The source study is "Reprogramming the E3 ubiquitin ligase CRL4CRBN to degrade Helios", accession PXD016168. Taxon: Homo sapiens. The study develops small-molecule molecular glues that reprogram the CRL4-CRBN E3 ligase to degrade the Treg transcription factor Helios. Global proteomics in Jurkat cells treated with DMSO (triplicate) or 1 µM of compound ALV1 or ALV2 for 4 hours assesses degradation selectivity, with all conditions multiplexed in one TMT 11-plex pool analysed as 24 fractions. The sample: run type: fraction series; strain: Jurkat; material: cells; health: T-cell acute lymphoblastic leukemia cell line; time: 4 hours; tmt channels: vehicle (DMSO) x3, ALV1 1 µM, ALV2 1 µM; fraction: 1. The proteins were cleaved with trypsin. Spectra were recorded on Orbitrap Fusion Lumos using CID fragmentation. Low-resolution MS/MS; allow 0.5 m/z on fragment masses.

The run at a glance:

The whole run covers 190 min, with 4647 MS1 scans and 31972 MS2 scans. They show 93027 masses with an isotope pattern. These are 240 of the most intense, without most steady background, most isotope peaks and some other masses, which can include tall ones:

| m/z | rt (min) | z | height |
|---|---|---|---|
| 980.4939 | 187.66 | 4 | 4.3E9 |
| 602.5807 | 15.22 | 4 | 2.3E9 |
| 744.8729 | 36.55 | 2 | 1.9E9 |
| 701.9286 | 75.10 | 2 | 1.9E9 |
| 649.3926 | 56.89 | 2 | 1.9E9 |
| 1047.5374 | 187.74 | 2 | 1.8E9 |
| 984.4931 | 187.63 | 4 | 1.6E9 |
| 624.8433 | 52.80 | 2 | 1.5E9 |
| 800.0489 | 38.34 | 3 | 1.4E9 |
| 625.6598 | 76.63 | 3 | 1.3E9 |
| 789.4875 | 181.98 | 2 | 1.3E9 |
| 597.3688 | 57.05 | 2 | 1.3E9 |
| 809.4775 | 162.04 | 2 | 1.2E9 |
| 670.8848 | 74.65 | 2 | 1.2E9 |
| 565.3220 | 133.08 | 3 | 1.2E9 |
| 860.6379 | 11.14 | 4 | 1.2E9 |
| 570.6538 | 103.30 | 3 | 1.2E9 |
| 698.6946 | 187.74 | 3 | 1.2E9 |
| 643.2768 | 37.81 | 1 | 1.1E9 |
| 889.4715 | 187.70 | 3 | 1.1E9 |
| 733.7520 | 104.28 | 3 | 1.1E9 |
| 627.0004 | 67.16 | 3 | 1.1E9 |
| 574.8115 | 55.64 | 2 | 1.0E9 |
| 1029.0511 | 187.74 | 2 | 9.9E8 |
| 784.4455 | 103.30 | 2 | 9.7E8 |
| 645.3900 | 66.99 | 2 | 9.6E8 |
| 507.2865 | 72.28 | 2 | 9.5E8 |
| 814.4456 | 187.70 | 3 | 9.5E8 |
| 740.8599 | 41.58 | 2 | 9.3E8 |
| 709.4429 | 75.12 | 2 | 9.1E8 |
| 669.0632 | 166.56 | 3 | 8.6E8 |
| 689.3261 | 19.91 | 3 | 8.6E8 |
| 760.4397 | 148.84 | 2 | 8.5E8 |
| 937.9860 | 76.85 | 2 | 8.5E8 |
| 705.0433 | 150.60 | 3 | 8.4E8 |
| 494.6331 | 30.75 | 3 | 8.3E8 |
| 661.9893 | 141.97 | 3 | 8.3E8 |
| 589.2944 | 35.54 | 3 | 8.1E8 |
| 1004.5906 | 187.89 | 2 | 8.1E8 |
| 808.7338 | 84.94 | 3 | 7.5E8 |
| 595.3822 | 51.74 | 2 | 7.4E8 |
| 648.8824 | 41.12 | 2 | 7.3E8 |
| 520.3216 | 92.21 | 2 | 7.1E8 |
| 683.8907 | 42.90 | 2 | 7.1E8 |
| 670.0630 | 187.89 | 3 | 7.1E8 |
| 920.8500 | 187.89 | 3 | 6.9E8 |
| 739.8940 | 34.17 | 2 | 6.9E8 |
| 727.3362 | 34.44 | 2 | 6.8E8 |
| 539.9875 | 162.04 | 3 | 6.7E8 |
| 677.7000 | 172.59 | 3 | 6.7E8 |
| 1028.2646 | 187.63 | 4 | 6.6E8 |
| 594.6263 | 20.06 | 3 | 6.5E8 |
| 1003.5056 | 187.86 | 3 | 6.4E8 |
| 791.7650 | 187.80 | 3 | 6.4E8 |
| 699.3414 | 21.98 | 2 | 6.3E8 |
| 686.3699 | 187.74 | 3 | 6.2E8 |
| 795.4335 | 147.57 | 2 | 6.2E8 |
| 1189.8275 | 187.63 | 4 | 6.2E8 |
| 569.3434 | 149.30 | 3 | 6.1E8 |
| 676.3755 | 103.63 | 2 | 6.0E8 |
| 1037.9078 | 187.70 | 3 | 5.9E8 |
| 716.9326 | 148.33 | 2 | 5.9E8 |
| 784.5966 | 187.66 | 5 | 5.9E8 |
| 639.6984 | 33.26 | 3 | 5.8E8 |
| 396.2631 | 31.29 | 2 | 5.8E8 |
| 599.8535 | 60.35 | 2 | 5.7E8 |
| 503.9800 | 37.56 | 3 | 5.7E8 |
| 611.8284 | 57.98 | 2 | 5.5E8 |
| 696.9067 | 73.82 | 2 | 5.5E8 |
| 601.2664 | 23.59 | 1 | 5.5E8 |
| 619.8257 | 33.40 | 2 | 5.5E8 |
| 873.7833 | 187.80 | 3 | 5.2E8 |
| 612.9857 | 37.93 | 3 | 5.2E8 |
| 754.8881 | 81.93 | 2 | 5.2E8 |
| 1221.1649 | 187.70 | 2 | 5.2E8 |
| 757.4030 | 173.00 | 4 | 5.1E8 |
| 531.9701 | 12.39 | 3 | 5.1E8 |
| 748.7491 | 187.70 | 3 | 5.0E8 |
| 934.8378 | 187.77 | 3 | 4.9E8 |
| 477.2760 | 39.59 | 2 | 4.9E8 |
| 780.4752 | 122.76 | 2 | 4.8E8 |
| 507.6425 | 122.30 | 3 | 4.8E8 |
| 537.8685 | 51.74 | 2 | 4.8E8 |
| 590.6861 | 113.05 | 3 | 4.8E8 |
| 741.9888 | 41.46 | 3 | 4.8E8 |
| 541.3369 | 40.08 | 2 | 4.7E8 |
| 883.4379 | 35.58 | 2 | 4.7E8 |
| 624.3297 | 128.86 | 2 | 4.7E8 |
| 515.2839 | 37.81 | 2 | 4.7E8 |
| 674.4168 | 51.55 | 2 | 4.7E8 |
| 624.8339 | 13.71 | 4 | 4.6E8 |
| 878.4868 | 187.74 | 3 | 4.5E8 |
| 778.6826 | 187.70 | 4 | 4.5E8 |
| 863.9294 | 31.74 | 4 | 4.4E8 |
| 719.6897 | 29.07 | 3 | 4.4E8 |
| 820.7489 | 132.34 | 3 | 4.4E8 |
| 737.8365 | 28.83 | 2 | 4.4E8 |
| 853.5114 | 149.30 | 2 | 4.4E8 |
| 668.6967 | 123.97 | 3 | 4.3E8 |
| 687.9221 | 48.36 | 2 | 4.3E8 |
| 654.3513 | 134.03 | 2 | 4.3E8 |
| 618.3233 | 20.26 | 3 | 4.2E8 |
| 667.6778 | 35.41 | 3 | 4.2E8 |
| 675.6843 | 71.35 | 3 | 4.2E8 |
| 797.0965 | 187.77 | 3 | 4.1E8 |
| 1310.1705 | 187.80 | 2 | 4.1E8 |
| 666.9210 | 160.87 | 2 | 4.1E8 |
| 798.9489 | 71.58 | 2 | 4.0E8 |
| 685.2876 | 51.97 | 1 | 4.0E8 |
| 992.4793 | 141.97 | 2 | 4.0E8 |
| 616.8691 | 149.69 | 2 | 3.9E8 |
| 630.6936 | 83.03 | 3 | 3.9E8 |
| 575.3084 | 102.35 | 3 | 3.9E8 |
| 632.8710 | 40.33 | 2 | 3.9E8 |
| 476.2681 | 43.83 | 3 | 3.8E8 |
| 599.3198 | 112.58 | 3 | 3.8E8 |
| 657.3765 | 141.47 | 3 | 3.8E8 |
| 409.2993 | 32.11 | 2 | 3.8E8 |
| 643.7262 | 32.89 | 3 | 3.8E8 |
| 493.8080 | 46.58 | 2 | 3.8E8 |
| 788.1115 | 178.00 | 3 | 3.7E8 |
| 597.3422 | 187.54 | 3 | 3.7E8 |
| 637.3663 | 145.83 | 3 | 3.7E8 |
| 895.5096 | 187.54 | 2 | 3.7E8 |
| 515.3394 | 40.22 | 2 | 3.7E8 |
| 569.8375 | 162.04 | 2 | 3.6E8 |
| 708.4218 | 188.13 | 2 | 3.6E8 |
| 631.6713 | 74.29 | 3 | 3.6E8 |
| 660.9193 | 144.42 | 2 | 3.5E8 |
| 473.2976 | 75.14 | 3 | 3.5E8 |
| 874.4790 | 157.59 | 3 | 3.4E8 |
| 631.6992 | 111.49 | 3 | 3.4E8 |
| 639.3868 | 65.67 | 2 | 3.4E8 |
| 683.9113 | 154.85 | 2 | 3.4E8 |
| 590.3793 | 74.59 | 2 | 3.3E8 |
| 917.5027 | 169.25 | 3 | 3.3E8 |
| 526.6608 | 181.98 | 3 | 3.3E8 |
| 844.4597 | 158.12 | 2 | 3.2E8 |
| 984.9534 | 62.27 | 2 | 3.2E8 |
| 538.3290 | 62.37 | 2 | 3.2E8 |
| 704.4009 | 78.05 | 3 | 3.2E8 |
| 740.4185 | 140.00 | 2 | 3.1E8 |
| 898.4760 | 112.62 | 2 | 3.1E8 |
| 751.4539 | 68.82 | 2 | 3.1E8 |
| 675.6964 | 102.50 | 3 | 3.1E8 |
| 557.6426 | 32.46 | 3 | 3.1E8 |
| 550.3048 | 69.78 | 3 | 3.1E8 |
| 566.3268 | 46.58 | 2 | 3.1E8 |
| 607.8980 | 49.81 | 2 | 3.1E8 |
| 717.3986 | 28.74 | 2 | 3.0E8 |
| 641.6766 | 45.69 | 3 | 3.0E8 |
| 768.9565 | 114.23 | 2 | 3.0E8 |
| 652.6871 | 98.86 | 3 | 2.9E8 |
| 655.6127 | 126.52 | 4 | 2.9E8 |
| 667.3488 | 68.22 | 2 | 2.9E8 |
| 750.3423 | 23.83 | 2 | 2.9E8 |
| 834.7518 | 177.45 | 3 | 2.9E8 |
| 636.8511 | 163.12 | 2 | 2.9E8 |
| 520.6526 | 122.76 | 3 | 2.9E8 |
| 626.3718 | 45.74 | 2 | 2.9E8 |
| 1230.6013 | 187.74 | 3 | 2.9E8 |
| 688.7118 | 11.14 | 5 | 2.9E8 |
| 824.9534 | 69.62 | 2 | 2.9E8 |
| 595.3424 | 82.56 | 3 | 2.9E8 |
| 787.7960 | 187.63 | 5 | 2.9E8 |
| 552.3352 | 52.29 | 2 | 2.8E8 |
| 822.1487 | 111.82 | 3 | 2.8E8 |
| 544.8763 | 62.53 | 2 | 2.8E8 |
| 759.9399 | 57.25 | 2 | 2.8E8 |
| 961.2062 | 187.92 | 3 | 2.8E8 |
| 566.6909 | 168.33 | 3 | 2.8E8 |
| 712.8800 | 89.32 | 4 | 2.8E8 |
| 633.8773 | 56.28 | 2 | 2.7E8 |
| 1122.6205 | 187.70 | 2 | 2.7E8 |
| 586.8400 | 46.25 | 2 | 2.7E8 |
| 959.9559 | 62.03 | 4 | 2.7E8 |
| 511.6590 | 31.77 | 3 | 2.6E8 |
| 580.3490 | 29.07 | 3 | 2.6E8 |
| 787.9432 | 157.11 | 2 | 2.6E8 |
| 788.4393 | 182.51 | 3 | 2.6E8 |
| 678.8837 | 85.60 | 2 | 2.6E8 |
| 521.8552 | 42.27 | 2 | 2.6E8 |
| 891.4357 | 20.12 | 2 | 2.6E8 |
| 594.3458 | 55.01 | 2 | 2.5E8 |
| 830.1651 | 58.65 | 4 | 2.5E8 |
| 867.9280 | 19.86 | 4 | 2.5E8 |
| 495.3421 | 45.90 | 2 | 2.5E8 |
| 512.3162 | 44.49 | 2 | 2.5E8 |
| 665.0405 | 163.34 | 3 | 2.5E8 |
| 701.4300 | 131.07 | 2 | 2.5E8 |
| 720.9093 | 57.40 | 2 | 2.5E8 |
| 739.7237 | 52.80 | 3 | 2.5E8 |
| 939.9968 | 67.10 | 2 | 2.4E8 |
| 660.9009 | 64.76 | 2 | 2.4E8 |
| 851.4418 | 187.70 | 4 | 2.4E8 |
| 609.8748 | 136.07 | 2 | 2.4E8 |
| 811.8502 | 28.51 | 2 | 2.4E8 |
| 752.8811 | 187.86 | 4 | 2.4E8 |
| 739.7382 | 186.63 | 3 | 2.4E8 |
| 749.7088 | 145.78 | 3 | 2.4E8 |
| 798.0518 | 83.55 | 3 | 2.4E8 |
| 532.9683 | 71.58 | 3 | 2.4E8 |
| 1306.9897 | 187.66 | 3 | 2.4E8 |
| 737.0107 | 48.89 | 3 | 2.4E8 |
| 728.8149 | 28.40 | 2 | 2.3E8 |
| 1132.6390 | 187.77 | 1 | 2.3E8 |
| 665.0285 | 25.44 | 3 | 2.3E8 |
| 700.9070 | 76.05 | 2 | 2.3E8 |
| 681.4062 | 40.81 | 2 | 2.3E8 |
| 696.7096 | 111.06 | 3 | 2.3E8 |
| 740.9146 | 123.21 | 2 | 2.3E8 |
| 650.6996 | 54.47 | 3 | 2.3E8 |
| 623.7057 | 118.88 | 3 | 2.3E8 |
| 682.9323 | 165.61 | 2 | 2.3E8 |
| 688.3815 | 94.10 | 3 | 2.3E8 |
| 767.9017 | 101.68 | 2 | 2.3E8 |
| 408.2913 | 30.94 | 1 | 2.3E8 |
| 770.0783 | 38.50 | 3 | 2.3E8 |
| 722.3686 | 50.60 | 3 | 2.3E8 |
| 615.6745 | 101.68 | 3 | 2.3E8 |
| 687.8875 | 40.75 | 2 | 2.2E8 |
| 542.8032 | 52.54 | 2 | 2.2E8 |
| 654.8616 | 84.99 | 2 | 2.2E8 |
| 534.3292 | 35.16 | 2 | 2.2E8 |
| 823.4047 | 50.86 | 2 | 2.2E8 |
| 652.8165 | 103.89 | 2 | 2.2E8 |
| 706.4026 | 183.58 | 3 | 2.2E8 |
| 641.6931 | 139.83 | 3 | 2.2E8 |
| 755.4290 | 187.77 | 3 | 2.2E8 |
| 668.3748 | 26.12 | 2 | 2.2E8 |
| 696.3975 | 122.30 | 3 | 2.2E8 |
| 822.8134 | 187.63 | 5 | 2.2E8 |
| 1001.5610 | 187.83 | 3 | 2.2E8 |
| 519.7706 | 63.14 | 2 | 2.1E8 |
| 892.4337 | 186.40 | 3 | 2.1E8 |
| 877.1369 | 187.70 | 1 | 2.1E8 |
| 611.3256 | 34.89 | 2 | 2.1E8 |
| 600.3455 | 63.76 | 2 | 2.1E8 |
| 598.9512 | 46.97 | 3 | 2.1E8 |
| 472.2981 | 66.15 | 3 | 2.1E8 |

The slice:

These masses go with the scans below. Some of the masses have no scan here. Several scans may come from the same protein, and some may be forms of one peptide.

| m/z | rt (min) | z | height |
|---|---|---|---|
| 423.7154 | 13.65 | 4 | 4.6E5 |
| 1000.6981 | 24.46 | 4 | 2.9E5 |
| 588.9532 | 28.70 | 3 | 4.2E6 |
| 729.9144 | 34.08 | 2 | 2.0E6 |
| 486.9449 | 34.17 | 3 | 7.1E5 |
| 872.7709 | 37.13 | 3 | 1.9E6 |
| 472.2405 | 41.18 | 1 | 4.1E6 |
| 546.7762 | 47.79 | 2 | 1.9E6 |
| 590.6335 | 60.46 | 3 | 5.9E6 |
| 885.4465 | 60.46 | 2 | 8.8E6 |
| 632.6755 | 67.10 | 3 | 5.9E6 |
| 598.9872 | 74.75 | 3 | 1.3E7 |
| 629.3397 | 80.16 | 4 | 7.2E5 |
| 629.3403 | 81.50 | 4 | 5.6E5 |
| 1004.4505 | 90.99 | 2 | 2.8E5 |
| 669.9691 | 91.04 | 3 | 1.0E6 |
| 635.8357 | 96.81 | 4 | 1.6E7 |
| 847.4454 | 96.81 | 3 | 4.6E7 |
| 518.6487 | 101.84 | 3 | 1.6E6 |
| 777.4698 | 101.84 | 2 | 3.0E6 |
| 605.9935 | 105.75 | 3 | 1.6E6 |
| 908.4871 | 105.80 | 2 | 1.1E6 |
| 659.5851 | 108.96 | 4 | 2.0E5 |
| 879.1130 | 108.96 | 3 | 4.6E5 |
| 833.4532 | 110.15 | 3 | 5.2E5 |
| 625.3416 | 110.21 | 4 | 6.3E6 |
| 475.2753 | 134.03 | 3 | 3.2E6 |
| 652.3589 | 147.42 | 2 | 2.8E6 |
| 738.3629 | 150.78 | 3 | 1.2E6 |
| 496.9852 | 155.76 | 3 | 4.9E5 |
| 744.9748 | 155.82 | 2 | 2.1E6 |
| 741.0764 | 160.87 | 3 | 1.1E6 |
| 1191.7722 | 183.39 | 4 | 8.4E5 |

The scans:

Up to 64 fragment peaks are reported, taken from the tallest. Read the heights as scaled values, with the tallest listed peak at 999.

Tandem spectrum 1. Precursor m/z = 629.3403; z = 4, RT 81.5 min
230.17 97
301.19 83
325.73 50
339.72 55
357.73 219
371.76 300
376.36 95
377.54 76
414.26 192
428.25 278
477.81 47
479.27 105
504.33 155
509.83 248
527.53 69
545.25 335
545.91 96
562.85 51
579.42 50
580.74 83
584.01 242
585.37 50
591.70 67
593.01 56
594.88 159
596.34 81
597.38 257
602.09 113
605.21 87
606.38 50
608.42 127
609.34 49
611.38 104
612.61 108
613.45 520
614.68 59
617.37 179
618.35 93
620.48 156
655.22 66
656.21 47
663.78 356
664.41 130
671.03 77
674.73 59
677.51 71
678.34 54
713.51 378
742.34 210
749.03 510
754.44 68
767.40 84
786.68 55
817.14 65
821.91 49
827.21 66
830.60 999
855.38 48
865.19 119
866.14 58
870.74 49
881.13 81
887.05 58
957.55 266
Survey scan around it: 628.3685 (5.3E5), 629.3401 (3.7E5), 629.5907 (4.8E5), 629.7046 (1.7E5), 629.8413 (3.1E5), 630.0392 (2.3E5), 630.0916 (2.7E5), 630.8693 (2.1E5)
Annotation:
m/z 376.36: y1
m/z 504.33: y2
m/z 617.37: y3
m/z 754.44: y4
m/z 584.01: y8^2
m/z 663.78: y9^2
m/z 713.51: y10^2
m/z 749.03: y11^2
m/z 830.60: y12^2
m/z 887.05: y13^2
m/z 605.21: b3
m/z 742.34: b4
m/z 371.76: b4^2
m/z 855.38: b5
m/z 428.25: b5^2
m/z 509.83: b6^2
m/z 545.25: b7^2
m/z 594.88: b8^2
m/z 674.73: b9^2
m/z 767.40: b11^2
m/z 817.14: b12^2
m/z 881.13: b13^2
m/z 618.35: y3 M+1
Match: (+229.16)-LM(+15.99)DHIYAVC(+57.02)GQVQHLQK(+229.16), probability 99%
From: Conserved oligomeric Golgi complex subunit 5 (COG5, Q9UP83)

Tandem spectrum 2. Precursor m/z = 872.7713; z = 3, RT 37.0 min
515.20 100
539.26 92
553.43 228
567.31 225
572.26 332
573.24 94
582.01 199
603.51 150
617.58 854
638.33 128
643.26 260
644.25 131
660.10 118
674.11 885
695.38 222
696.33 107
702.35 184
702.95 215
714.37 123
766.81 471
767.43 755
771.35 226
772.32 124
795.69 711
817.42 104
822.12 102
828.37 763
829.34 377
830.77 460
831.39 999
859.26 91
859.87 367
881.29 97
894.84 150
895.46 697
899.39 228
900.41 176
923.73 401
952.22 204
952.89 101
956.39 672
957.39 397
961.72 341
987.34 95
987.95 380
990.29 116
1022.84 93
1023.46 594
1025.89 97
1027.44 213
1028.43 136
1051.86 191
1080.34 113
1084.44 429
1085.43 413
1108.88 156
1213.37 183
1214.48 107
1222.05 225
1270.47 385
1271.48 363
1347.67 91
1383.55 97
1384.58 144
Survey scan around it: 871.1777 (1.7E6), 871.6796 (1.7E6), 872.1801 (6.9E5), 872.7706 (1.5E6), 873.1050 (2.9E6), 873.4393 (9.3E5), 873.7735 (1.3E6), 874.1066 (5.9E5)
Annotation:
m/z 515.20: y5
m/z 572.26: y6
m/z 643.26: y7
m/z 714.37: y8
m/z 771.35: y9
m/z 828.37: y10
m/z 899.39: y11
m/z 956.39: y12
m/z 1027.44: y13
m/z 1084.44: y14
m/z 1270.47: y16
m/z 1383.55: y17
m/z 961.72: y23^2
m/z 1025.89: y25^2
m/z 567.31: b3
m/z 638.33: b4
m/z 695.38: b5
m/z 553.43: b9^2
m/z 582.01: b10^2
m/z 617.58: b11^2
m/z 674.11: b12^2
m/z 702.35: b13^2
m/z 766.81: b14^2
m/z 795.69: b15^2
m/z 831.39: b16^2
m/z 859.87: b17^2
m/z 894.84: b18^2
m/z 923.73: b19^2
m/z 952.22: b20^2
m/z 987.95: b21^2
m/z 1023.46: b22^2
m/z 1080.34: b24^2
m/z 1222.05: b27^2
m/z 822.12: b16-H2O^2
m/z 539.26: a3
m/z 573.24: y6 M+1
m/z 644.25: y7 M+1
m/z 772.32: y9 M+1
m/z 829.34: y10 M+1
m/z 957.39: y12 M+1
m/z 1028.43: y13 M+1
m/z 1271.48: y16 M+1
Match: (+229.16)-SLHAGPPSEGALGEGAGAGGAAGGGPER, probability 99%
From: Protein strawberry notch homolog 2 (SBNO2, Q9Y2G9)

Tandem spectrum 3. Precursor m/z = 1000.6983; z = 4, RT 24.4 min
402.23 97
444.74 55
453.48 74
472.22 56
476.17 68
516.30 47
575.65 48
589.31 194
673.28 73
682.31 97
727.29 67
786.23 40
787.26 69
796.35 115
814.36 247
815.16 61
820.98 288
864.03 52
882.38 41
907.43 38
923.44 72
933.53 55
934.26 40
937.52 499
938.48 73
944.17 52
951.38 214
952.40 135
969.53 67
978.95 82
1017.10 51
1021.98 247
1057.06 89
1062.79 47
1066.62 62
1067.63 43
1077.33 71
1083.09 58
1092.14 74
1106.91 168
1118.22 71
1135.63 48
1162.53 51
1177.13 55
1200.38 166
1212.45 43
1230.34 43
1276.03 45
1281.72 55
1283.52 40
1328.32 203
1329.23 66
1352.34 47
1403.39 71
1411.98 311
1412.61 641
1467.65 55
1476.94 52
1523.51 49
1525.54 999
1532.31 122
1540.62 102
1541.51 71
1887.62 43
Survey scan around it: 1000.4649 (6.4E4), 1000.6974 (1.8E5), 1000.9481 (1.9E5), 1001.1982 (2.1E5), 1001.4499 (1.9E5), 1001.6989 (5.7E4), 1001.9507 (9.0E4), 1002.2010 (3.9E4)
Annotation:
m/z 472.22: y4
m/z 682.31: y6
m/z 937.52: y9
m/z 1066.62: y10
m/z 1540.62: y14
m/z 1328.32: y24^2
m/z 1412.61: y26^2
m/z 1525.54: y28^2
m/z 1200.38: y33^3
m/z 402.23: b2
m/z 516.30: b3
m/z 727.29: b5
m/z 814.36: b6
m/z 951.38: b7
m/z 476.17: b7^2
m/z 589.31: b9^2
m/z 673.28: b11^2
m/z 820.98: b21^3
m/z 1352.34: b23^2
m/z 1532.31: b26^2
m/z 1021.98: b26^3
m/z 1106.91: b29^3
m/z 796.35: b6-H2O
m/z 1135.63: b19-H2O^2
m/z 923.44: a7
m/z 1057.06: y29-H2O^3 or y29-NH3^3
m/z 815.16: b6 M+1
m/z 938.48: y9 M+1
m/z 952.40: b7 M+1
m/z 1067.63: y10 M+1
m/z 1541.51: y14 M+1
Match: (+229.16)-GDNPNSHPEPAPSC(+57.02)EREPSGDENC(+57.02)AEPSAPLPAER, probability 99%
From: Chromodomain-helicase-DNA-binding protein 6 (CHD6, Q8TD26)

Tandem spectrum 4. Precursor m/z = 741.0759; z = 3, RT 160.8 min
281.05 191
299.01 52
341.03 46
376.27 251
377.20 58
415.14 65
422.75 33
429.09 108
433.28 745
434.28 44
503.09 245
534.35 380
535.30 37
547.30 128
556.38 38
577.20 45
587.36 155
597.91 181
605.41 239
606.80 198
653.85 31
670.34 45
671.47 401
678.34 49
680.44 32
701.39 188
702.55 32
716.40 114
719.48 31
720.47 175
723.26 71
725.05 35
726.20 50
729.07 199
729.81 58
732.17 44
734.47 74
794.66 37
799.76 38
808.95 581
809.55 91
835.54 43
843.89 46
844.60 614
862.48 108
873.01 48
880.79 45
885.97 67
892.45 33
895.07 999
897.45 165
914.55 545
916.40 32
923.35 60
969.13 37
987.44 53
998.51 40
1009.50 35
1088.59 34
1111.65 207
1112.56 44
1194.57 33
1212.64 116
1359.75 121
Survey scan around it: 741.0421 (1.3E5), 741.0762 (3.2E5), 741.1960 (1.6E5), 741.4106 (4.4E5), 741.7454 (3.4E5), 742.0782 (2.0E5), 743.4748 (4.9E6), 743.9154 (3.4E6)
Annotation:
m/z 376.27: y1
m/z 433.28: y2
m/z 534.35: y3
m/z 605.41: y4
m/z 734.47: y5
m/z 862.48: y6
m/z 1009.50: y7
m/z 701.39: b5
m/z 897.45: b7
m/z 998.51: b8
m/z 1111.65: b9
m/z 1212.64: b10
m/z 606.80: b10^2
m/z 1359.75: b11
m/z 680.44: b11^2
m/z 808.95: b13^2
m/z 844.60: b14^2
m/z 895.07: b15^2
m/z 587.36: y4-H2O
m/z 716.40: y5-H2O
m/z 653.85: y10-H2O^2
m/z 597.91: b10-H2O^2
m/z 671.47: b11-H2O^2
m/z 835.54: b14-H2O^2
m/z 885.97: b15-H2O^2
m/z 914.55: b16-H2O^2
m/z 377.20: y1 M+1
m/z 434.28: y2 M+1
m/z 535.30: y3 M+1
m/z 702.55: b5 M+1
m/z 1112.56: b9 M+1
Match: (+229.16)-EGGS(+27.99)IPVTLTFQEATGK(+229.16), probability 80%
From: Cytosolic non-specific dipeptidase (CNDP2, Q96KP4), if the peptide is right

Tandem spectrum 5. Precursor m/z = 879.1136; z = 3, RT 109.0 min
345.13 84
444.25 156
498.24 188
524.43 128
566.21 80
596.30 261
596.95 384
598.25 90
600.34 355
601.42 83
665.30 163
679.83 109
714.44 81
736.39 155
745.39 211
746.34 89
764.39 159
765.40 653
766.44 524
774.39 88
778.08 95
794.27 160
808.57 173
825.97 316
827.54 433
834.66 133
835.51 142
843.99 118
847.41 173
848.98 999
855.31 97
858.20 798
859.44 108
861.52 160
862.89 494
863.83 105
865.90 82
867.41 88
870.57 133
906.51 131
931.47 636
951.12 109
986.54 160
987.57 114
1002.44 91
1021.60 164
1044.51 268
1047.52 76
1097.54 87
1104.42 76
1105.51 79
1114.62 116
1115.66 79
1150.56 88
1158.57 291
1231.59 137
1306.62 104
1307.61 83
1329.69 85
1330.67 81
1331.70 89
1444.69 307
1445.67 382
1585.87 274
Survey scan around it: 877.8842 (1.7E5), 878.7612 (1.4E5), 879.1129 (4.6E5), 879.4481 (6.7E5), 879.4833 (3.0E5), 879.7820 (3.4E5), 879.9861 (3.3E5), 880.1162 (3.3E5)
Annotation:
m/z 498.24: y3
m/z 765.40: y6
m/z 1047.52: y9
m/z 524.43: y9^2
m/z 1104.42: y10
m/z 596.30: y11^2
m/z 1306.62: y12
m/z 764.39: y21^3
m/z 345.13: b1
m/z 444.25: b2
m/z 598.25: b4
m/z 745.39: b5
m/z 986.54: b7
m/z 1114.62: b8
m/z 1329.69: b10
m/z 1444.69: b11
m/z 1231.59: b21^2
m/z 1097.54: b8-NH3
m/z 862.89: b15-H2O^2
m/z 746.34: b5 M+1
m/z 987.57: b7 M+1
m/z 1115.66: b8 M+1
m/z 1307.61: y12 M+1
m/z 1330.67: b10 M+1
Match: (+229.16)-DVPGFLQQSQN(+0.98)SGPGQPAVWHR, probability 95%
From: 26S proteasome non-ATPase regulatory subunit 13 (PSMD13, Q9UNM6)

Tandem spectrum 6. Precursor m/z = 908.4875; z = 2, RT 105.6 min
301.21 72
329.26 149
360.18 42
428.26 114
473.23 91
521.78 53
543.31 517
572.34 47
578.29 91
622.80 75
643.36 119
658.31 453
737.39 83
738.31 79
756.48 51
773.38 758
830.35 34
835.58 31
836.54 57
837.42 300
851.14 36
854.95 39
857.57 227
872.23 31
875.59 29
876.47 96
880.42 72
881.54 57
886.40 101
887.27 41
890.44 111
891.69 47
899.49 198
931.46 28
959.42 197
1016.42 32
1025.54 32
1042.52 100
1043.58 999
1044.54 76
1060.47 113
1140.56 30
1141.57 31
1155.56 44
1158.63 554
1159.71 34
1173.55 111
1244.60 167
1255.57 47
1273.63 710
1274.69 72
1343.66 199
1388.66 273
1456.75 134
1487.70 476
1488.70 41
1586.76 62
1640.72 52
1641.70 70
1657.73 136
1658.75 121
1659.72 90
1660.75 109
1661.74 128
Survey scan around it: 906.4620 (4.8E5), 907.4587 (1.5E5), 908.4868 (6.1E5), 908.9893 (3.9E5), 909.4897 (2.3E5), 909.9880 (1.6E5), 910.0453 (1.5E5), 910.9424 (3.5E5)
Annotation:
m/z 360.18: y4
m/z 473.23: y5
m/z 572.34: y6
m/z 643.36: y7
m/z 756.48: y8
m/z 857.57: y9
m/z 1043.58: y11
m/z 1158.63: y12
m/z 1273.63: y13
m/z 1388.66: y14
m/z 1487.70: y15
m/z 329.26: b1
m/z 428.26: b2
m/z 543.31: b3
m/z 658.31: b4
m/z 773.38: b5
m/z 830.35: b6
m/z 959.42: b7
m/z 1060.47: b8
m/z 1173.55: b9
m/z 1244.60: b10
m/z 1343.66: b11
m/z 1456.75: b12
m/z 1641.70: b15
m/z 1025.54: y11-H2O
m/z 1140.56: y12-H2O
m/z 1141.57: y12-NH3
m/z 1255.57: y13-H2O
m/z 1042.52: b8-H2O
m/z 1155.56: b9-H2O
m/z 301.21: a1
m/z 931.46: a7
m/z 899.49: parent-H2O^2
m/z 1044.54: y11 M+1
m/z 1159.71: y12 M+1
m/z 1274.69: y13 M+1
m/z 1488.70: y15 M+1
Match: (+229.16)-VVDDDGETIAVLGAGR, probability 99%
From: Chromodomain-helicase-DNA-binding protein 6 (CHD6, Q8TD26)

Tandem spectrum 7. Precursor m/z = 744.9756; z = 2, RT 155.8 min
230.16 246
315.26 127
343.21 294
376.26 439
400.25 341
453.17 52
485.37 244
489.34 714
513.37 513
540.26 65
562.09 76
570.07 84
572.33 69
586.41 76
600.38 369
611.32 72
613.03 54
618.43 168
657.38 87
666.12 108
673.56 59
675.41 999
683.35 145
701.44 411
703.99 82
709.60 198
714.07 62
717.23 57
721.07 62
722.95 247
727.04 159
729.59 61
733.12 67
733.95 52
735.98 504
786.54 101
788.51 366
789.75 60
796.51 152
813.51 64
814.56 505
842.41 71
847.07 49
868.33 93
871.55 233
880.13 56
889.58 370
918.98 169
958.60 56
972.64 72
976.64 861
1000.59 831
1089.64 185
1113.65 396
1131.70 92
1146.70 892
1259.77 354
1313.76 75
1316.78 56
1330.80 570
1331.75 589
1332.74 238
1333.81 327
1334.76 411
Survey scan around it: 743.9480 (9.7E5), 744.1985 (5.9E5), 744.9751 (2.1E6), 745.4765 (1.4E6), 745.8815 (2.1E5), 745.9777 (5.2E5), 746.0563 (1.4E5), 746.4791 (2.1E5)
Annotation:
m/z 376.26: y1
m/z 489.34: y2
m/z 618.43: y3
m/z 675.41: y4
m/z 788.51: y5
m/z 889.58: y6
m/z 976.64: y7
m/z 1089.64: y8
m/z 1146.70: y9
m/z 343.21: b1
m/z 400.25: b2
m/z 513.37: b3
m/z 600.38: b4
m/z 701.44: b5
m/z 814.56: b6
m/z 871.55: b7
m/z 1000.59: b8
m/z 1113.65: b9
m/z 657.38: y4-H2O
m/z 958.60: y7-H2O
m/z 683.35: b5-H2O
m/z 796.51: b6-H2O
m/z 315.26: a1
m/z 485.37: a3
m/z 572.33: a4
m/z 786.54: a6
m/z 972.64: a8
m/z 735.98: parent-H2O^2
Match: (+229.16)-LGLSTLGELK(+229.16), probability 99%
From: Tumor protein D54 (TPD52L2, O43399)

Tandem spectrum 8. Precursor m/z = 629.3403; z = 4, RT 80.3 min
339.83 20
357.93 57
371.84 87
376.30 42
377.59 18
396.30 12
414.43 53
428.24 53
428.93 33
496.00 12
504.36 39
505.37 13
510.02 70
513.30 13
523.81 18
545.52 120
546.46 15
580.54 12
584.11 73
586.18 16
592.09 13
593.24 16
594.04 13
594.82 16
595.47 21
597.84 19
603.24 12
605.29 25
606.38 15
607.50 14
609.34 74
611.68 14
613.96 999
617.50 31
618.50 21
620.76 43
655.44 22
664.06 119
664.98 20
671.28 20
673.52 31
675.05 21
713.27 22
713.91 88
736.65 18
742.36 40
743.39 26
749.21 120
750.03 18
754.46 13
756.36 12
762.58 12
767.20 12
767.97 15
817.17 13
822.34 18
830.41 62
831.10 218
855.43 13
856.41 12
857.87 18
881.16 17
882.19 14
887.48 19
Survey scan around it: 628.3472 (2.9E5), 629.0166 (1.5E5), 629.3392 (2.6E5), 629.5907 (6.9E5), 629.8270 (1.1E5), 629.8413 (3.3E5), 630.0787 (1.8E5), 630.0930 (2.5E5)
Same precursor as scan 1. Shared peaks include that scan's b5^2, b7^2, y1, y2, y3, y9^2, y11^2 and y12^2.
Annotation:
m/z 376.30: y1
m/z 504.36: y2
m/z 617.50: y3
m/z 664.06: y9^2
m/z 749.21: y11^2
m/z 830.41: y12^2
m/z 605.29: b3
m/z 742.36: b4
m/z 371.84: b4^2
m/z 428.24: b5^2
m/z 545.52: b7^2
m/z 505.37: y2 M+1
Match: (+229.16)-LM(+15.99)DHIYAVC(+57.02)GQVQHLQK(+229.16), probability 99%
From: Conserved oligomeric Golgi complex subunit 5 (COG5, Q9UP83)

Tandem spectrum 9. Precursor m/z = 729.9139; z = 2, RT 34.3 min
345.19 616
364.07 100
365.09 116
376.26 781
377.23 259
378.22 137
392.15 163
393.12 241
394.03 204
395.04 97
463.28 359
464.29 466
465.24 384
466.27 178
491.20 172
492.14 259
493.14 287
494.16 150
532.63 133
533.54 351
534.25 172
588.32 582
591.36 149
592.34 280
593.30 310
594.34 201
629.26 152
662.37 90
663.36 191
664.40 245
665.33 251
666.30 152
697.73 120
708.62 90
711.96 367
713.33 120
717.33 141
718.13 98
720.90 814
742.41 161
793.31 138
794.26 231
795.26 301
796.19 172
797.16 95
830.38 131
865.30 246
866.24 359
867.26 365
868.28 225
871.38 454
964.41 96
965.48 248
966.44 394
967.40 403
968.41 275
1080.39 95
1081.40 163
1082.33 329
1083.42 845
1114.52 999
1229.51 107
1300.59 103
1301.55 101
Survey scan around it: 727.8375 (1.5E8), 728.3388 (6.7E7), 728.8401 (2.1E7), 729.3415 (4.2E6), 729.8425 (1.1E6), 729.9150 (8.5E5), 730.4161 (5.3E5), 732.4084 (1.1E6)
Annotation:
m/z 376.26: y1
m/z 491.20: y2
m/z 588.32: y3
m/z 717.33: y4
m/z 830.38: y5
m/z 1114.52: y8
m/z 345.19: b1
m/z 629.26: b4
m/z 742.41: b5
m/z 871.38: b6
m/z 1083.42: b8
m/z 720.90: parent-H2O^2
m/z 377.23: y1 M+1
Match: (+229.16)-N(+0.98)GQVIEPDK(+229.16), probability 99%
From: Zinc finger CCCH domain-containing protein 7A (ZC3H7A, Q8IWR0)

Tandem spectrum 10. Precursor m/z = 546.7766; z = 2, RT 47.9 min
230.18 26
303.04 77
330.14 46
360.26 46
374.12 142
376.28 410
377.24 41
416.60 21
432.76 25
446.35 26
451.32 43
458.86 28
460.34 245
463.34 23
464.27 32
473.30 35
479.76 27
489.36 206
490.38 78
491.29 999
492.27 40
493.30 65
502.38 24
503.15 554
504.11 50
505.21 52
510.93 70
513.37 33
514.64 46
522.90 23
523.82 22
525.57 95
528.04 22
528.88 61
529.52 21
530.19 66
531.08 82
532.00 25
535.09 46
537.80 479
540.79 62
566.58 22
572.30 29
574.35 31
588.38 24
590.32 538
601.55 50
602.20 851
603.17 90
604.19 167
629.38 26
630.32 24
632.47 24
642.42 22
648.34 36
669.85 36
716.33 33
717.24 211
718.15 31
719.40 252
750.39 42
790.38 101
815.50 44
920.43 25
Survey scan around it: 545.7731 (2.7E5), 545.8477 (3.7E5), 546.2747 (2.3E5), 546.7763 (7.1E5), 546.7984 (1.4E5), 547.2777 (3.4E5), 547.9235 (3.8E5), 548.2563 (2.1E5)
Annotation:
m/z 376.28: y1
m/z 491.29: y2
m/z 590.32: y3
m/z 719.40: y4
m/z 790.38: y5
m/z 460.34: y6^2
m/z 303.04: b2
m/z 374.12: b3
m/z 503.15: b4
m/z 602.20: b5
m/z 717.24: b6
m/z 473.30: y2-H2O
m/z 572.30: y3-H2O
m/z 537.80: parent-H2O^2
m/z 377.24: y1 M+1
m/z 492.27: y2 M+1
m/z 504.11: b4 M+1
m/z 603.17: b5 M+1
m/z 718.15: b6 M+1
Match: (+42.01)-MEAEVDK(+229.16), probability 99%
From: Spindle and kinetochore-associated protein 2 (SKA2, Q8WVK7)

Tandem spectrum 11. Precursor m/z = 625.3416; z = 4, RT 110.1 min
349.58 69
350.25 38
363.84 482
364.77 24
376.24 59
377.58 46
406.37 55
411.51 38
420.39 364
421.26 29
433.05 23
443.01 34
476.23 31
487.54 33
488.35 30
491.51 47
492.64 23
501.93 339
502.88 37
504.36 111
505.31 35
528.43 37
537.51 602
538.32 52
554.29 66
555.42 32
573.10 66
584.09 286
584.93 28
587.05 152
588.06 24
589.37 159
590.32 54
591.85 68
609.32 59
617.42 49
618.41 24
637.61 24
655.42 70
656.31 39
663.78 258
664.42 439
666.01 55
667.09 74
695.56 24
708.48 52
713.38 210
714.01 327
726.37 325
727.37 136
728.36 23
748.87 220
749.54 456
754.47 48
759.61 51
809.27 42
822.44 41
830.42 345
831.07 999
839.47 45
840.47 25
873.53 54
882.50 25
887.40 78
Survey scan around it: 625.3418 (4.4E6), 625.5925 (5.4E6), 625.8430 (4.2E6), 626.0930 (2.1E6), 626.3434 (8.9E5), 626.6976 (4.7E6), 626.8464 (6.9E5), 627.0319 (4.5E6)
Compared with scan 1, the neutral mass is about 15.99 Da lighter. Recurring here: that scan's y2, y3, y4, y8^2, y9^2, y10^2, y11^2 and y12^2. Shifted by that mass, divided by the ion's charge: that scan's b3 to 589.37, b4 to 726.37, b4^2 to 363.84, b5 to 839.47, b5^2 to 420.39.
Annotation:
m/z 376.24: y1
m/z 504.36: y2
m/z 617.42: y3
m/z 754.47: y4
m/z 882.50: y5
m/z 584.09: y8^2
m/z 663.78: y9^2
m/z 713.38: y10^2
m/z 748.87: y11^2
m/z 830.42: y12^2
m/z 589.37: b3
m/z 726.37: b4
m/z 363.84: b4^2
m/z 839.47: b5
m/z 420.39: b5^2
m/z 501.93: b6^2
m/z 537.51: b7^2
m/z 587.05: b8^2
m/z 505.31: y2 M+1
m/z 590.32: b3 M+1
m/z 618.41: y3 M+1
m/z 727.37: b4 M+1
m/z 840.47: b5 M+1
Match: (+229.16)-LMDHIYAVC(+57.02)GQVQHLQK(+229.16), probability 99%
From: Conserved oligomeric Golgi complex subunit 5 (COG5, Q9UP83)

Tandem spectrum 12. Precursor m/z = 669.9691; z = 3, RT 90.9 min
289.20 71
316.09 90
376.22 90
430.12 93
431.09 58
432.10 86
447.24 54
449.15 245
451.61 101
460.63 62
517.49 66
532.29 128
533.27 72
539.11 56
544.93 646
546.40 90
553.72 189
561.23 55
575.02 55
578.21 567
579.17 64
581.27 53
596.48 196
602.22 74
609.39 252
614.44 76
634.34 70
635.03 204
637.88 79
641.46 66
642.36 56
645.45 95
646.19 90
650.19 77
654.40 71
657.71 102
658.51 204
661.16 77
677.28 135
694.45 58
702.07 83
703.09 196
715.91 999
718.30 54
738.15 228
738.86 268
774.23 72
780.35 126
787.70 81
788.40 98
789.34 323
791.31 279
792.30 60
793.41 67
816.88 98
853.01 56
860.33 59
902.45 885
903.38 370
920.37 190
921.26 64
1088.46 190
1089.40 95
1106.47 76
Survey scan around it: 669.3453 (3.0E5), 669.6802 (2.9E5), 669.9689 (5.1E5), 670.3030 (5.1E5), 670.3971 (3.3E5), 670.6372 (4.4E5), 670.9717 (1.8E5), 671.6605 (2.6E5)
Annotation:
m/z 289.20: y2
m/z 449.15: y3
m/z 578.21: y4
m/z 677.28: y5
m/z 791.31: y6
m/z 920.37: y7
m/z 460.63: y7^2
m/z 1106.47: y8
m/z 553.72: y8^2
m/z 646.19: y10^2
m/z 703.09: y11^2
m/z 718.30: b4
m/z 789.34: b5
m/z 902.45: b6
m/z 1088.46: b7
m/z 544.93: b7^2
m/z 609.39: b8^2
m/z 715.91: b10^2
m/z 780.35: b11^2
m/z 860.33: b12^2
m/z 432.10: y3-NH3
m/z 561.23: y4-NH3
m/z 579.17: y4 M+1
m/z 792.30: y6 M+1
m/z 903.38: b6 M+1
m/z 921.26: y7 M+1
m/z 1089.40: b7 M+1
Match: (+229.16)-DEEDALWENVEC(+57.02)NR, probability 99%
From: Caspase recruitment domain-containing protein 11 (CARD11, Q9BXL7)

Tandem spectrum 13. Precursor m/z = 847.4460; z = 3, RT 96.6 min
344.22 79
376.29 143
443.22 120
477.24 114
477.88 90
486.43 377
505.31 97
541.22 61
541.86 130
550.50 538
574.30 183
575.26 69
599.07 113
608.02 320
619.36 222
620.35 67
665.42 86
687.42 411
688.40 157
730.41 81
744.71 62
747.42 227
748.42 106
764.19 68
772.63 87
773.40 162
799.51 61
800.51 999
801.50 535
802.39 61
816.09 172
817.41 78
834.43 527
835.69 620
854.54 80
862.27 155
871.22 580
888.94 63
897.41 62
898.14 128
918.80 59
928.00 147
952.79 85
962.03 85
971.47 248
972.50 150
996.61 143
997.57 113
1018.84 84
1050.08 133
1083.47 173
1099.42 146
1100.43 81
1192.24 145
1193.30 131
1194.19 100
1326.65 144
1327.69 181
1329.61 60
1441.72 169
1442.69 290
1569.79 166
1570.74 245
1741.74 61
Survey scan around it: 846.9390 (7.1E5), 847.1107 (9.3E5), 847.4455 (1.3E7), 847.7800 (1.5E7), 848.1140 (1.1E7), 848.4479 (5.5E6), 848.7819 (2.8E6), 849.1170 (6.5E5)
Annotation:
m/z 376.29: y1
m/z 505.31: y2
m/z 619.36: y3
m/z 747.42: y4
m/z 834.43: y5
m/z 971.47: y6
m/z 486.43: y6^2
m/z 550.50: y8^2
m/z 608.02: y9^2
m/z 1329.61: y10
m/z 665.42: y10^2
m/z 744.71: y12^2
m/z 871.22: y15^2
m/z 344.22: b1
m/z 443.22: b2
m/z 574.30: b3
m/z 687.42: b4
m/z 800.51: b5
m/z 996.61: b7
m/z 1326.65: b11
m/z 1441.72: b12
m/z 1569.79: b14
m/z 1018.84: b18^2
m/z 1083.47: b19^2
m/z 730.41: y4-NH3
m/z 817.41: y5-NH3
m/z 541.22: y8-H2O^2
m/z 1099.42: y8 or y19^2
m/z 575.26: b3 M+1
m/z 620.35: y3 M+1
m/z 688.40: b4 M+1
m/z 748.42: y4 M+1
m/z 801.50: b5 M+1
m/z 972.50: y6 M+1
m/z 997.57: b7 M+1
Match: (+229.16)-NVMLLPVGSADDGAHSQNEK(+229.16), probability 99%
From: Cytosolic non-specific dipeptidase (CNDP2, Q96KP4)

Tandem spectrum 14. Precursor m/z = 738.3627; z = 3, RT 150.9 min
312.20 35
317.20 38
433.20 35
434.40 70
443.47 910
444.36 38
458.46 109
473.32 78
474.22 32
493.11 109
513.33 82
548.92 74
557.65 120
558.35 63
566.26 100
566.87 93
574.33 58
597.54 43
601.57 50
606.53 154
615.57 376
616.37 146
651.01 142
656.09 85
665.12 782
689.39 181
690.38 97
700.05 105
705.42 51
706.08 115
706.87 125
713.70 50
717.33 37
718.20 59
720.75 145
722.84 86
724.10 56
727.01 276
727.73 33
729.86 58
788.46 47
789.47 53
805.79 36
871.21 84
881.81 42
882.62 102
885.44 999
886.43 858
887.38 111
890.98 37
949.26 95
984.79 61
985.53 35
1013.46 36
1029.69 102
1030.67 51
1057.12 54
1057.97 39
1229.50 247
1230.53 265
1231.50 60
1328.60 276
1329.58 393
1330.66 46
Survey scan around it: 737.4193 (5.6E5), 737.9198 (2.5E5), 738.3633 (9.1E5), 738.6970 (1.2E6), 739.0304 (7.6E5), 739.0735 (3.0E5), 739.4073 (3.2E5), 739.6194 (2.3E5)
Annotation:
m/z 317.20: y3
m/z 473.32: y5
m/z 574.33: y6
m/z 689.39: y7
m/z 788.46: y8
m/z 885.44: y9
m/z 443.47: y9^2
m/z 493.11: y10^2
m/z 513.33: b3
m/z 1013.46: b7
m/z 1229.50: b9
m/z 615.57: b9^2
m/z 1328.60: b10
m/z 665.12: b10^2
m/z 871.21: b14^2
m/z 949.26: b16^2
m/z 566.26: b9-H3PO4^2
m/z 606.53: b9-H2O^2
m/z 1230.53: b10-H3PO4
m/z 656.09: b10-H2O^2
m/z 706.08: parent-H3PO4^3
m/z 474.22: y5 M+1
m/z 690.38: y7 M+1
m/z 1231.50: b10-H3PO4 M+1
Match: (+229.16)-GLLS(+79.97)DSMTDVPVDTGVAAR, probability 60%; else (+229.16)-GLLSDS(+79.97)MTDVPVDTGVAAR, probability 35%
From: Tumor protein D54 (TPD52L2, O43399)

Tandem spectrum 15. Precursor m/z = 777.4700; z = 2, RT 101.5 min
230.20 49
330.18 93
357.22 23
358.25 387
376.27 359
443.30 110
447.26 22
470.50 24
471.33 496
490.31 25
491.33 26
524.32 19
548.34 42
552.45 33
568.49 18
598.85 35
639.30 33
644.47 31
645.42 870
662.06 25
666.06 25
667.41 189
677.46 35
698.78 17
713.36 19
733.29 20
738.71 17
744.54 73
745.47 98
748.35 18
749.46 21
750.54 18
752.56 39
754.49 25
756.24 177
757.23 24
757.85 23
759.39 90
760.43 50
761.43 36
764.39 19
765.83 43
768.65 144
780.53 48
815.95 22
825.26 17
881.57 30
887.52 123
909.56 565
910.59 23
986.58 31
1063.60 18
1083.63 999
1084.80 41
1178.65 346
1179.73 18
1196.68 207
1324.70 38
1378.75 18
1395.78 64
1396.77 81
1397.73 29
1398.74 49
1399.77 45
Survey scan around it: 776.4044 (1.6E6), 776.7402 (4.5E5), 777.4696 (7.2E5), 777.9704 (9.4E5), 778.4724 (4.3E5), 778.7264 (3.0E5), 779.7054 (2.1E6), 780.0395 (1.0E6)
Annotation:
m/z 376.27: y1
m/z 491.33: y2
m/z 548.34: y3
m/z 645.42: y4
m/z 887.52: y6
m/z 986.58: y7
m/z 1083.63: y8
m/z 1196.68: y9
m/z 598.85: y9^2
m/z 358.25: b1
m/z 471.33: b2
m/z 667.41: b4
m/z 780.53: b5
m/z 909.56: b6
m/z 1063.60: b8
m/z 1178.65: b9
m/z 330.18: a1
m/z 443.30: a2
m/z 752.56: a5
m/z 881.57: a6
m/z 768.65: parent-H2O^2
m/z 910.59: b6 M+1
m/z 1084.80: y8 M+1
Match: (+229.16)-QLPVLEPGDK(+229.16), probability 99%
From: Rab9 effector protein with kelch motifs (RABEPK, Q7Z6M1)

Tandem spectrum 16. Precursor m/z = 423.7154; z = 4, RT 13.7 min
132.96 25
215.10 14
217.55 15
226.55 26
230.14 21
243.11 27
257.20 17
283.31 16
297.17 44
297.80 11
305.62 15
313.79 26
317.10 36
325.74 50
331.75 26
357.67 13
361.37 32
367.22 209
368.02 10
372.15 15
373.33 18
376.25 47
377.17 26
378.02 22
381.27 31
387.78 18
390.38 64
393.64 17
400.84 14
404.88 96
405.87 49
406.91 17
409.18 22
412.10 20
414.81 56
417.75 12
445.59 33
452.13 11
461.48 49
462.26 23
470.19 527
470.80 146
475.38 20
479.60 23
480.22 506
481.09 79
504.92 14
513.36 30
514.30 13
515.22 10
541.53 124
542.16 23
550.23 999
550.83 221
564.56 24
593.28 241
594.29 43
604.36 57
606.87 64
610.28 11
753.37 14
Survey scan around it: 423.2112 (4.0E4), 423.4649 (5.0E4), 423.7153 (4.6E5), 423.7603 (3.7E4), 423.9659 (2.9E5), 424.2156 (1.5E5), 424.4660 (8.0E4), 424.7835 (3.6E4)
Annotation:
m/z 376.25: y1
m/z 513.36: y2
m/z 390.38: y4^2
m/z 470.19: y5^2
m/z 550.23: y6^2
m/z 367.22: y6^3
m/z 606.87: y7^2
m/z 404.88: y7^3
m/z 317.10: b1
m/z 480.22: b2
m/z 593.28: b3
m/z 753.37: b4
m/z 541.53: y6-H2O^2 or y6-NH3^2
m/z 481.09: b2 M+1
m/z 514.30: y2 M+1
m/z 594.29: b3 M+1
Match: (+229.16)-SYLC(+57.02)C(+57.02)EHHK(+229.16), probability 99%
From: eEF1A lysine and N-terminal methyltransferase (METTL13, Q8N6R0)

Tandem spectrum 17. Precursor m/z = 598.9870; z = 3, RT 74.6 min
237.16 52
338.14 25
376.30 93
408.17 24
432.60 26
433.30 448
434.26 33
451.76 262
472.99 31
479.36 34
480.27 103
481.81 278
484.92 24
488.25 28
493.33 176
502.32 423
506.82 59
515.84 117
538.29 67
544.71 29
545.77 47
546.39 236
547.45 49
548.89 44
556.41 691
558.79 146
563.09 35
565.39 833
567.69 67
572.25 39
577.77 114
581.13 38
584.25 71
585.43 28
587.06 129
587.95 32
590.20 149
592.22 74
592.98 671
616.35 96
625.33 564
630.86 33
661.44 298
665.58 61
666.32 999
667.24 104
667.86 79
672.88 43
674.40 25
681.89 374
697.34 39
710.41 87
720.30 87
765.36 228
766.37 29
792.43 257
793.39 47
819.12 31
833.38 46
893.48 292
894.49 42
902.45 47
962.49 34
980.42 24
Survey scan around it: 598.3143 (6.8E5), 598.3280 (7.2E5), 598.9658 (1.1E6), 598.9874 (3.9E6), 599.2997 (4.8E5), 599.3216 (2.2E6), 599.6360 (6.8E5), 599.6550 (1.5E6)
Annotation:
m/z 376.30: y1
m/z 433.30: y2
m/z 546.39: y3
m/z 661.44: y4
m/z 792.43: y5
m/z 893.48: y6
m/z 515.84: y7^2
m/z 565.39: y8^2
m/z 765.36: b5
m/z 902.45: b6
m/z 451.76: b6^2
m/z 502.32: b7^2
m/z 625.33: b9^2
m/z 681.89: b10^2
m/z 710.41: b11^2
m/z 556.41: y8-H2O^2
m/z 493.33: b7-H2O^2
m/z 558.79: b8-H2O^2
m/z 616.35: b9-H2O^2
m/z 666.32: b4 or y10^2
m/z 592.98: parent-H2O^3
m/z 434.26: y2 M+1
m/z 547.45: y3 M+1
m/z 766.37: b5 M+1
m/z 793.39: y5 M+1
m/z 894.49: y6 M+1
Match: (+229.16)-SFSDVHTMDLGK(+229.16), probability 99%
From: Rab9 effector protein with kelch motifs (RABEPK, Q7Z6M1)

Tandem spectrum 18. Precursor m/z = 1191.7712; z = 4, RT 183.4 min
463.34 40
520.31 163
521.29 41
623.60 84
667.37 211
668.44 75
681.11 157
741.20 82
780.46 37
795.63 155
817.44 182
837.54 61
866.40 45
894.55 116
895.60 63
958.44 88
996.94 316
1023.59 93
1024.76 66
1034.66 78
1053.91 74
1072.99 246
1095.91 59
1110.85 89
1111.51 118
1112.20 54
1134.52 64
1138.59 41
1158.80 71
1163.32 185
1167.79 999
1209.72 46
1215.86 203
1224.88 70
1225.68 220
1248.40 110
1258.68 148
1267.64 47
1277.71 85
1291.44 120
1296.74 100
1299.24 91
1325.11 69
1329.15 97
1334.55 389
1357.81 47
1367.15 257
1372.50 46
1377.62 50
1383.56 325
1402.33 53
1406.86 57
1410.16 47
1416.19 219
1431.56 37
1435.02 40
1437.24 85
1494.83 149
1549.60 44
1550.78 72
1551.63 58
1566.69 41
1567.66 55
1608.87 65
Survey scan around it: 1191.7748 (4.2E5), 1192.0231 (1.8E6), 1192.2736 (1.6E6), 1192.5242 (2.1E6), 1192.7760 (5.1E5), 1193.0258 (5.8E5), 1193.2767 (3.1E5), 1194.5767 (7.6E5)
Annotation:
m/z 463.34: y2
m/z 520.31: y3
m/z 667.37: y4
m/z 780.46: y5
m/z 837.54: y6
m/z 894.55: y7
m/z 1023.59: y8
m/z 1138.59: y9
m/z 1267.64: y10
m/z 1549.60: y12
m/z 1215.86: y19^2
m/z 1383.56: y31^3
m/z 623.60: b6^2
m/z 681.11: b7^2
m/z 795.63: b9^2
m/z 1110.85: b14^2
m/z 958.44: b19^3
m/z 1550.78: b21^2
m/z 1329.15: b29^3
m/z 1566.69: y13-H3PO4
m/z 1410.16: y23-H3PO4^2
m/z 521.29: y3 M+1
m/z 668.44: y4 M+1
m/z 895.60: y7 M+1
m/z 1024.76: y8 M+1
Match: (+229.16)-EEERK(+229.16)DDNDEEEEDIDFFEDIDS(+79.97)DEDEGGLFGSK(+229.16), probability 90%
From: U3 small nucleolar ribonucleoprotein protein MPP10 (MPHOSPH10, O00566)

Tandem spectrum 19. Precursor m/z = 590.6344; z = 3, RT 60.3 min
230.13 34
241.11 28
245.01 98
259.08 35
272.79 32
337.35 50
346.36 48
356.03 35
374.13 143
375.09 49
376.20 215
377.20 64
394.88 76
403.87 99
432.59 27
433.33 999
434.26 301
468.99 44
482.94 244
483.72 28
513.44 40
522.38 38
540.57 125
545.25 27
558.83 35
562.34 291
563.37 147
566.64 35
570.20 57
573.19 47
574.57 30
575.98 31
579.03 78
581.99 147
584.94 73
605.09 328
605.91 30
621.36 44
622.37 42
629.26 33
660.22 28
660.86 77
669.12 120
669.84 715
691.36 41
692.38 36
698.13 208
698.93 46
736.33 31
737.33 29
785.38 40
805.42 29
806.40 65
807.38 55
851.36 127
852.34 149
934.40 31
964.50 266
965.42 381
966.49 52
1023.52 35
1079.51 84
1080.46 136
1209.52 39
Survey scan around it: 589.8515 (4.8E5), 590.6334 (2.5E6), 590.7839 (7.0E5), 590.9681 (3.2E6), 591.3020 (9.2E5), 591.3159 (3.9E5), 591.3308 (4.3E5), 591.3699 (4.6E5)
Annotation:
m/z 376.20: y1
m/z 433.33: y2
m/z 562.34: y3
m/z 691.36: y4
m/z 806.40: y5
m/z 403.87: y5^2
m/z 522.38: b2
m/z 621.36: b3
m/z 736.33: b4
m/z 851.36: b5
m/z 964.50: b6
m/z 482.94: b6^2
m/z 1079.51: b7
m/z 540.57: b7^2
m/z 605.09: b8^2
m/z 669.12: b9^2
m/z 698.13: b10^2
m/z 377.20: y1 M+1
m/z 434.26: y2 M+1
Match: (+229.16)-YEVDDIDEEGK(+229.16), probability 99%
From: SAGA-associated factor 29 (SGF29, Q96ES7)

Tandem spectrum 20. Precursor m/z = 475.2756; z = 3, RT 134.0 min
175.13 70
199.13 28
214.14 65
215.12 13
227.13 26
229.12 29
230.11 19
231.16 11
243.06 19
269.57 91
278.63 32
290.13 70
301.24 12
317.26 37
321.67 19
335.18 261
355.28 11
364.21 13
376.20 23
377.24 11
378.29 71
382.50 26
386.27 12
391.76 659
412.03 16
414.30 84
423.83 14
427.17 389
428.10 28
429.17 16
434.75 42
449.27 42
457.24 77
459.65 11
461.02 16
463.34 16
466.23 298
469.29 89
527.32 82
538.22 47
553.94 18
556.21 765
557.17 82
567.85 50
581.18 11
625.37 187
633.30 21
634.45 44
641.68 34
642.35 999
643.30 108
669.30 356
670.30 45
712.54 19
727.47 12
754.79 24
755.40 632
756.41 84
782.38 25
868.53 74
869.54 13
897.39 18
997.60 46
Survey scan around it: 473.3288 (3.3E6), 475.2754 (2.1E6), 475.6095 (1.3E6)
Annotation:
m/z 175.13: y1
m/z 290.13: y2
m/z 427.17: y3
m/z 214.14: y3^2
m/z 556.21: y4
m/z 278.63: y4^2
m/z 669.30: y5
m/z 335.18: y5^2
m/z 782.38: y6
m/z 391.76: y6^2
m/z 897.39: y7
m/z 449.27: y7^2
m/z 414.30: b2
m/z 527.32: b3
m/z 642.35: b4
m/z 755.40: b5
m/z 378.29: b5^2
m/z 868.53: b6
m/z 434.75: b6^2
m/z 997.60: b7
m/z 567.85: b8^2
m/z 625.37: b9^2
m/z 538.22: y4-H2O
m/z 469.29: parent-H2O^3
m/z 428.10: y3 M+1
m/z 557.17: y4 M+1
m/z 643.30: b4 M+1
m/z 670.30: y5 M+1
m/z 756.41: b5 M+1
m/z 869.54: b6 M+1
Match: (+229.16)-AILDILEHDR, probability 99%
From: Caspase recruitment domain-containing protein 11 (CARD11, Q9BXL7)

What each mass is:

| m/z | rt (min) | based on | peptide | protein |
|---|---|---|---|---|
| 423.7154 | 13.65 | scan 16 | (+229.16)-SYLC(+57.02)C(+57.02)EHHK(+229.16) | METTL13 |
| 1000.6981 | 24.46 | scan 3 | (+229.16)-GDNPNSHPEPAPSC(+57.02)EREPSGDENC(+57.02)AEPSAPLPAER | CHD6 |
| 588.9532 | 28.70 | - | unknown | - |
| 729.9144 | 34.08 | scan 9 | (+229.16)-N(+0.98)GQVIEPDK(+229.16) | ZC3H7A |
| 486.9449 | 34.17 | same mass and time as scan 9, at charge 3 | (+229.16)-N(+0.98)GQVIEPDK(+229.16) | ZC3H7A |
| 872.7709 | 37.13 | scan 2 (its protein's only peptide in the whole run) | (+229.16)-SLHAGPPSEGALGEGAGAGGAAGGGPER | SBNO2 (rests on one peptide) |
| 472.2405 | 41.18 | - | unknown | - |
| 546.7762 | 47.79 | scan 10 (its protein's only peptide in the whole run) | (+42.01)-MEAEVDK(+229.16) | SKA2 (rests on one peptide) |
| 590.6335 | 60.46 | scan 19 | (+229.16)-YEVDDIDEEGK(+229.16) | SGF29 |
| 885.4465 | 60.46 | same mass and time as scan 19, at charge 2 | (+229.16)-YEVDDIDEEGK(+229.16) | SGF29 |
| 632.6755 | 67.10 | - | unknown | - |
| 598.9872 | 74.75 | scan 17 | (+229.16)-SFSDVHTMDLGK(+229.16) | RABEPK |
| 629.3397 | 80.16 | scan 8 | (+229.16)-LM(+15.99)DHIYAVC(+57.02)GQVQHLQK(+229.16) | COG5 |
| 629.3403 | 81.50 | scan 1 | (+229.16)-LM(+15.99)DHIYAVC(+57.02)GQVQHLQK(+229.16) | COG5 |
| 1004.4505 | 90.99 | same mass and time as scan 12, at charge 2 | (+229.16)-DEEDALWENVEC(+57.02)NR | CARD11 |
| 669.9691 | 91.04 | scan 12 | (+229.16)-DEEDALWENVEC(+57.02)NR | CARD11 |
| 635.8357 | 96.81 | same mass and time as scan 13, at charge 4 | (+229.16)-NVMLLPVGSADDGAHSQNEK(+229.16) | CNDP2 |
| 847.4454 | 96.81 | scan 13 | (+229.16)-NVMLLPVGSADDGAHSQNEK(+229.16) | CNDP2 |
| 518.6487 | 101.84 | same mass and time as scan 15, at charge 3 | (+229.16)-QLPVLEPGDK(+229.16) | RABEPK |
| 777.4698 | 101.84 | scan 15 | (+229.16)-QLPVLEPGDK(+229.16) | RABEPK |
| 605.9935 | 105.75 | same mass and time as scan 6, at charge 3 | (+229.16)-VVDDDGETIAVLGAGR | CHD6 |
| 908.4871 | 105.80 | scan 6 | (+229.16)-VVDDDGETIAVLGAGR | CHD6 |
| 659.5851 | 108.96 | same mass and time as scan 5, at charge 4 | (+229.16)-DVPGFLQQSQN(+0.98)SGPGQPAVWHR | PSMD13 |
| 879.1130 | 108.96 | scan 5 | (+229.16)-DVPGFLQQSQN(+0.98)SGPGQPAVWHR | PSMD13 |
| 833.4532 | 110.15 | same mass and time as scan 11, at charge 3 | (+229.16)-LMDHIYAVC(+57.02)GQVQHLQK(+229.16) | COG5 |
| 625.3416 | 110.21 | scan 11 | (+229.16)-LMDHIYAVC(+57.02)GQVQHLQK(+229.16) | COG5 |
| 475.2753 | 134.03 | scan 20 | (+229.16)-AILDILEHDR | CARD11 |
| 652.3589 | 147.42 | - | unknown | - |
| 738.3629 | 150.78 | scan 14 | (+229.16)-GLLS(+79.97)DSMTDVPVDTGVAAR (site uncertain) | TPD52L2 |
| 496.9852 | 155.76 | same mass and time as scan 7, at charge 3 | (+229.16)-LGLSTLGELK(+229.16) | TPD52L2 |
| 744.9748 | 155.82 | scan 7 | (+229.16)-LGLSTLGELK(+229.16) | TPD52L2 |
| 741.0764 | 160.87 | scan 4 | (+229.16)-EGGS(+27.99)IPVTLTFQEATGK(+229.16) (uncertain) | CNDP2, if the peptide is right |
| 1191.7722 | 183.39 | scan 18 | (+229.16)-EEERK(+229.16)DDNDEEEEDIDFFEDIDS(+79.97)DEDEGGLFGSK(+229.16) | MPHOSPH10 |

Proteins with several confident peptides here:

- Scans 3 and 6: 2 peptides of Chromodomain-helicase-DNA-binding protein 6 (CHD6, Q8TD26). These scans cover residues 255-270 and 2662-2696 of its 2715 residues.
- Scans 7 and 14: 2 peptides of Tumor protein D54 (TPD52L2, O43399). These scans cover residues 16-34 and 81-90 of its 206 residues.
- Scans 12 and 20: 2 peptides of Caspase recruitment domain-containing protein 11 (CARD11, Q9BXL7). These scans cover residues 17-30 and 300-309 of its 1154 residues.
- Scans 15 and 17: 2 peptides of Rab9 effector protein with kelch motifs (RABEPK, Q7Z6M1). These scans cover residues 3-12 and 61-72 of its 372 residues.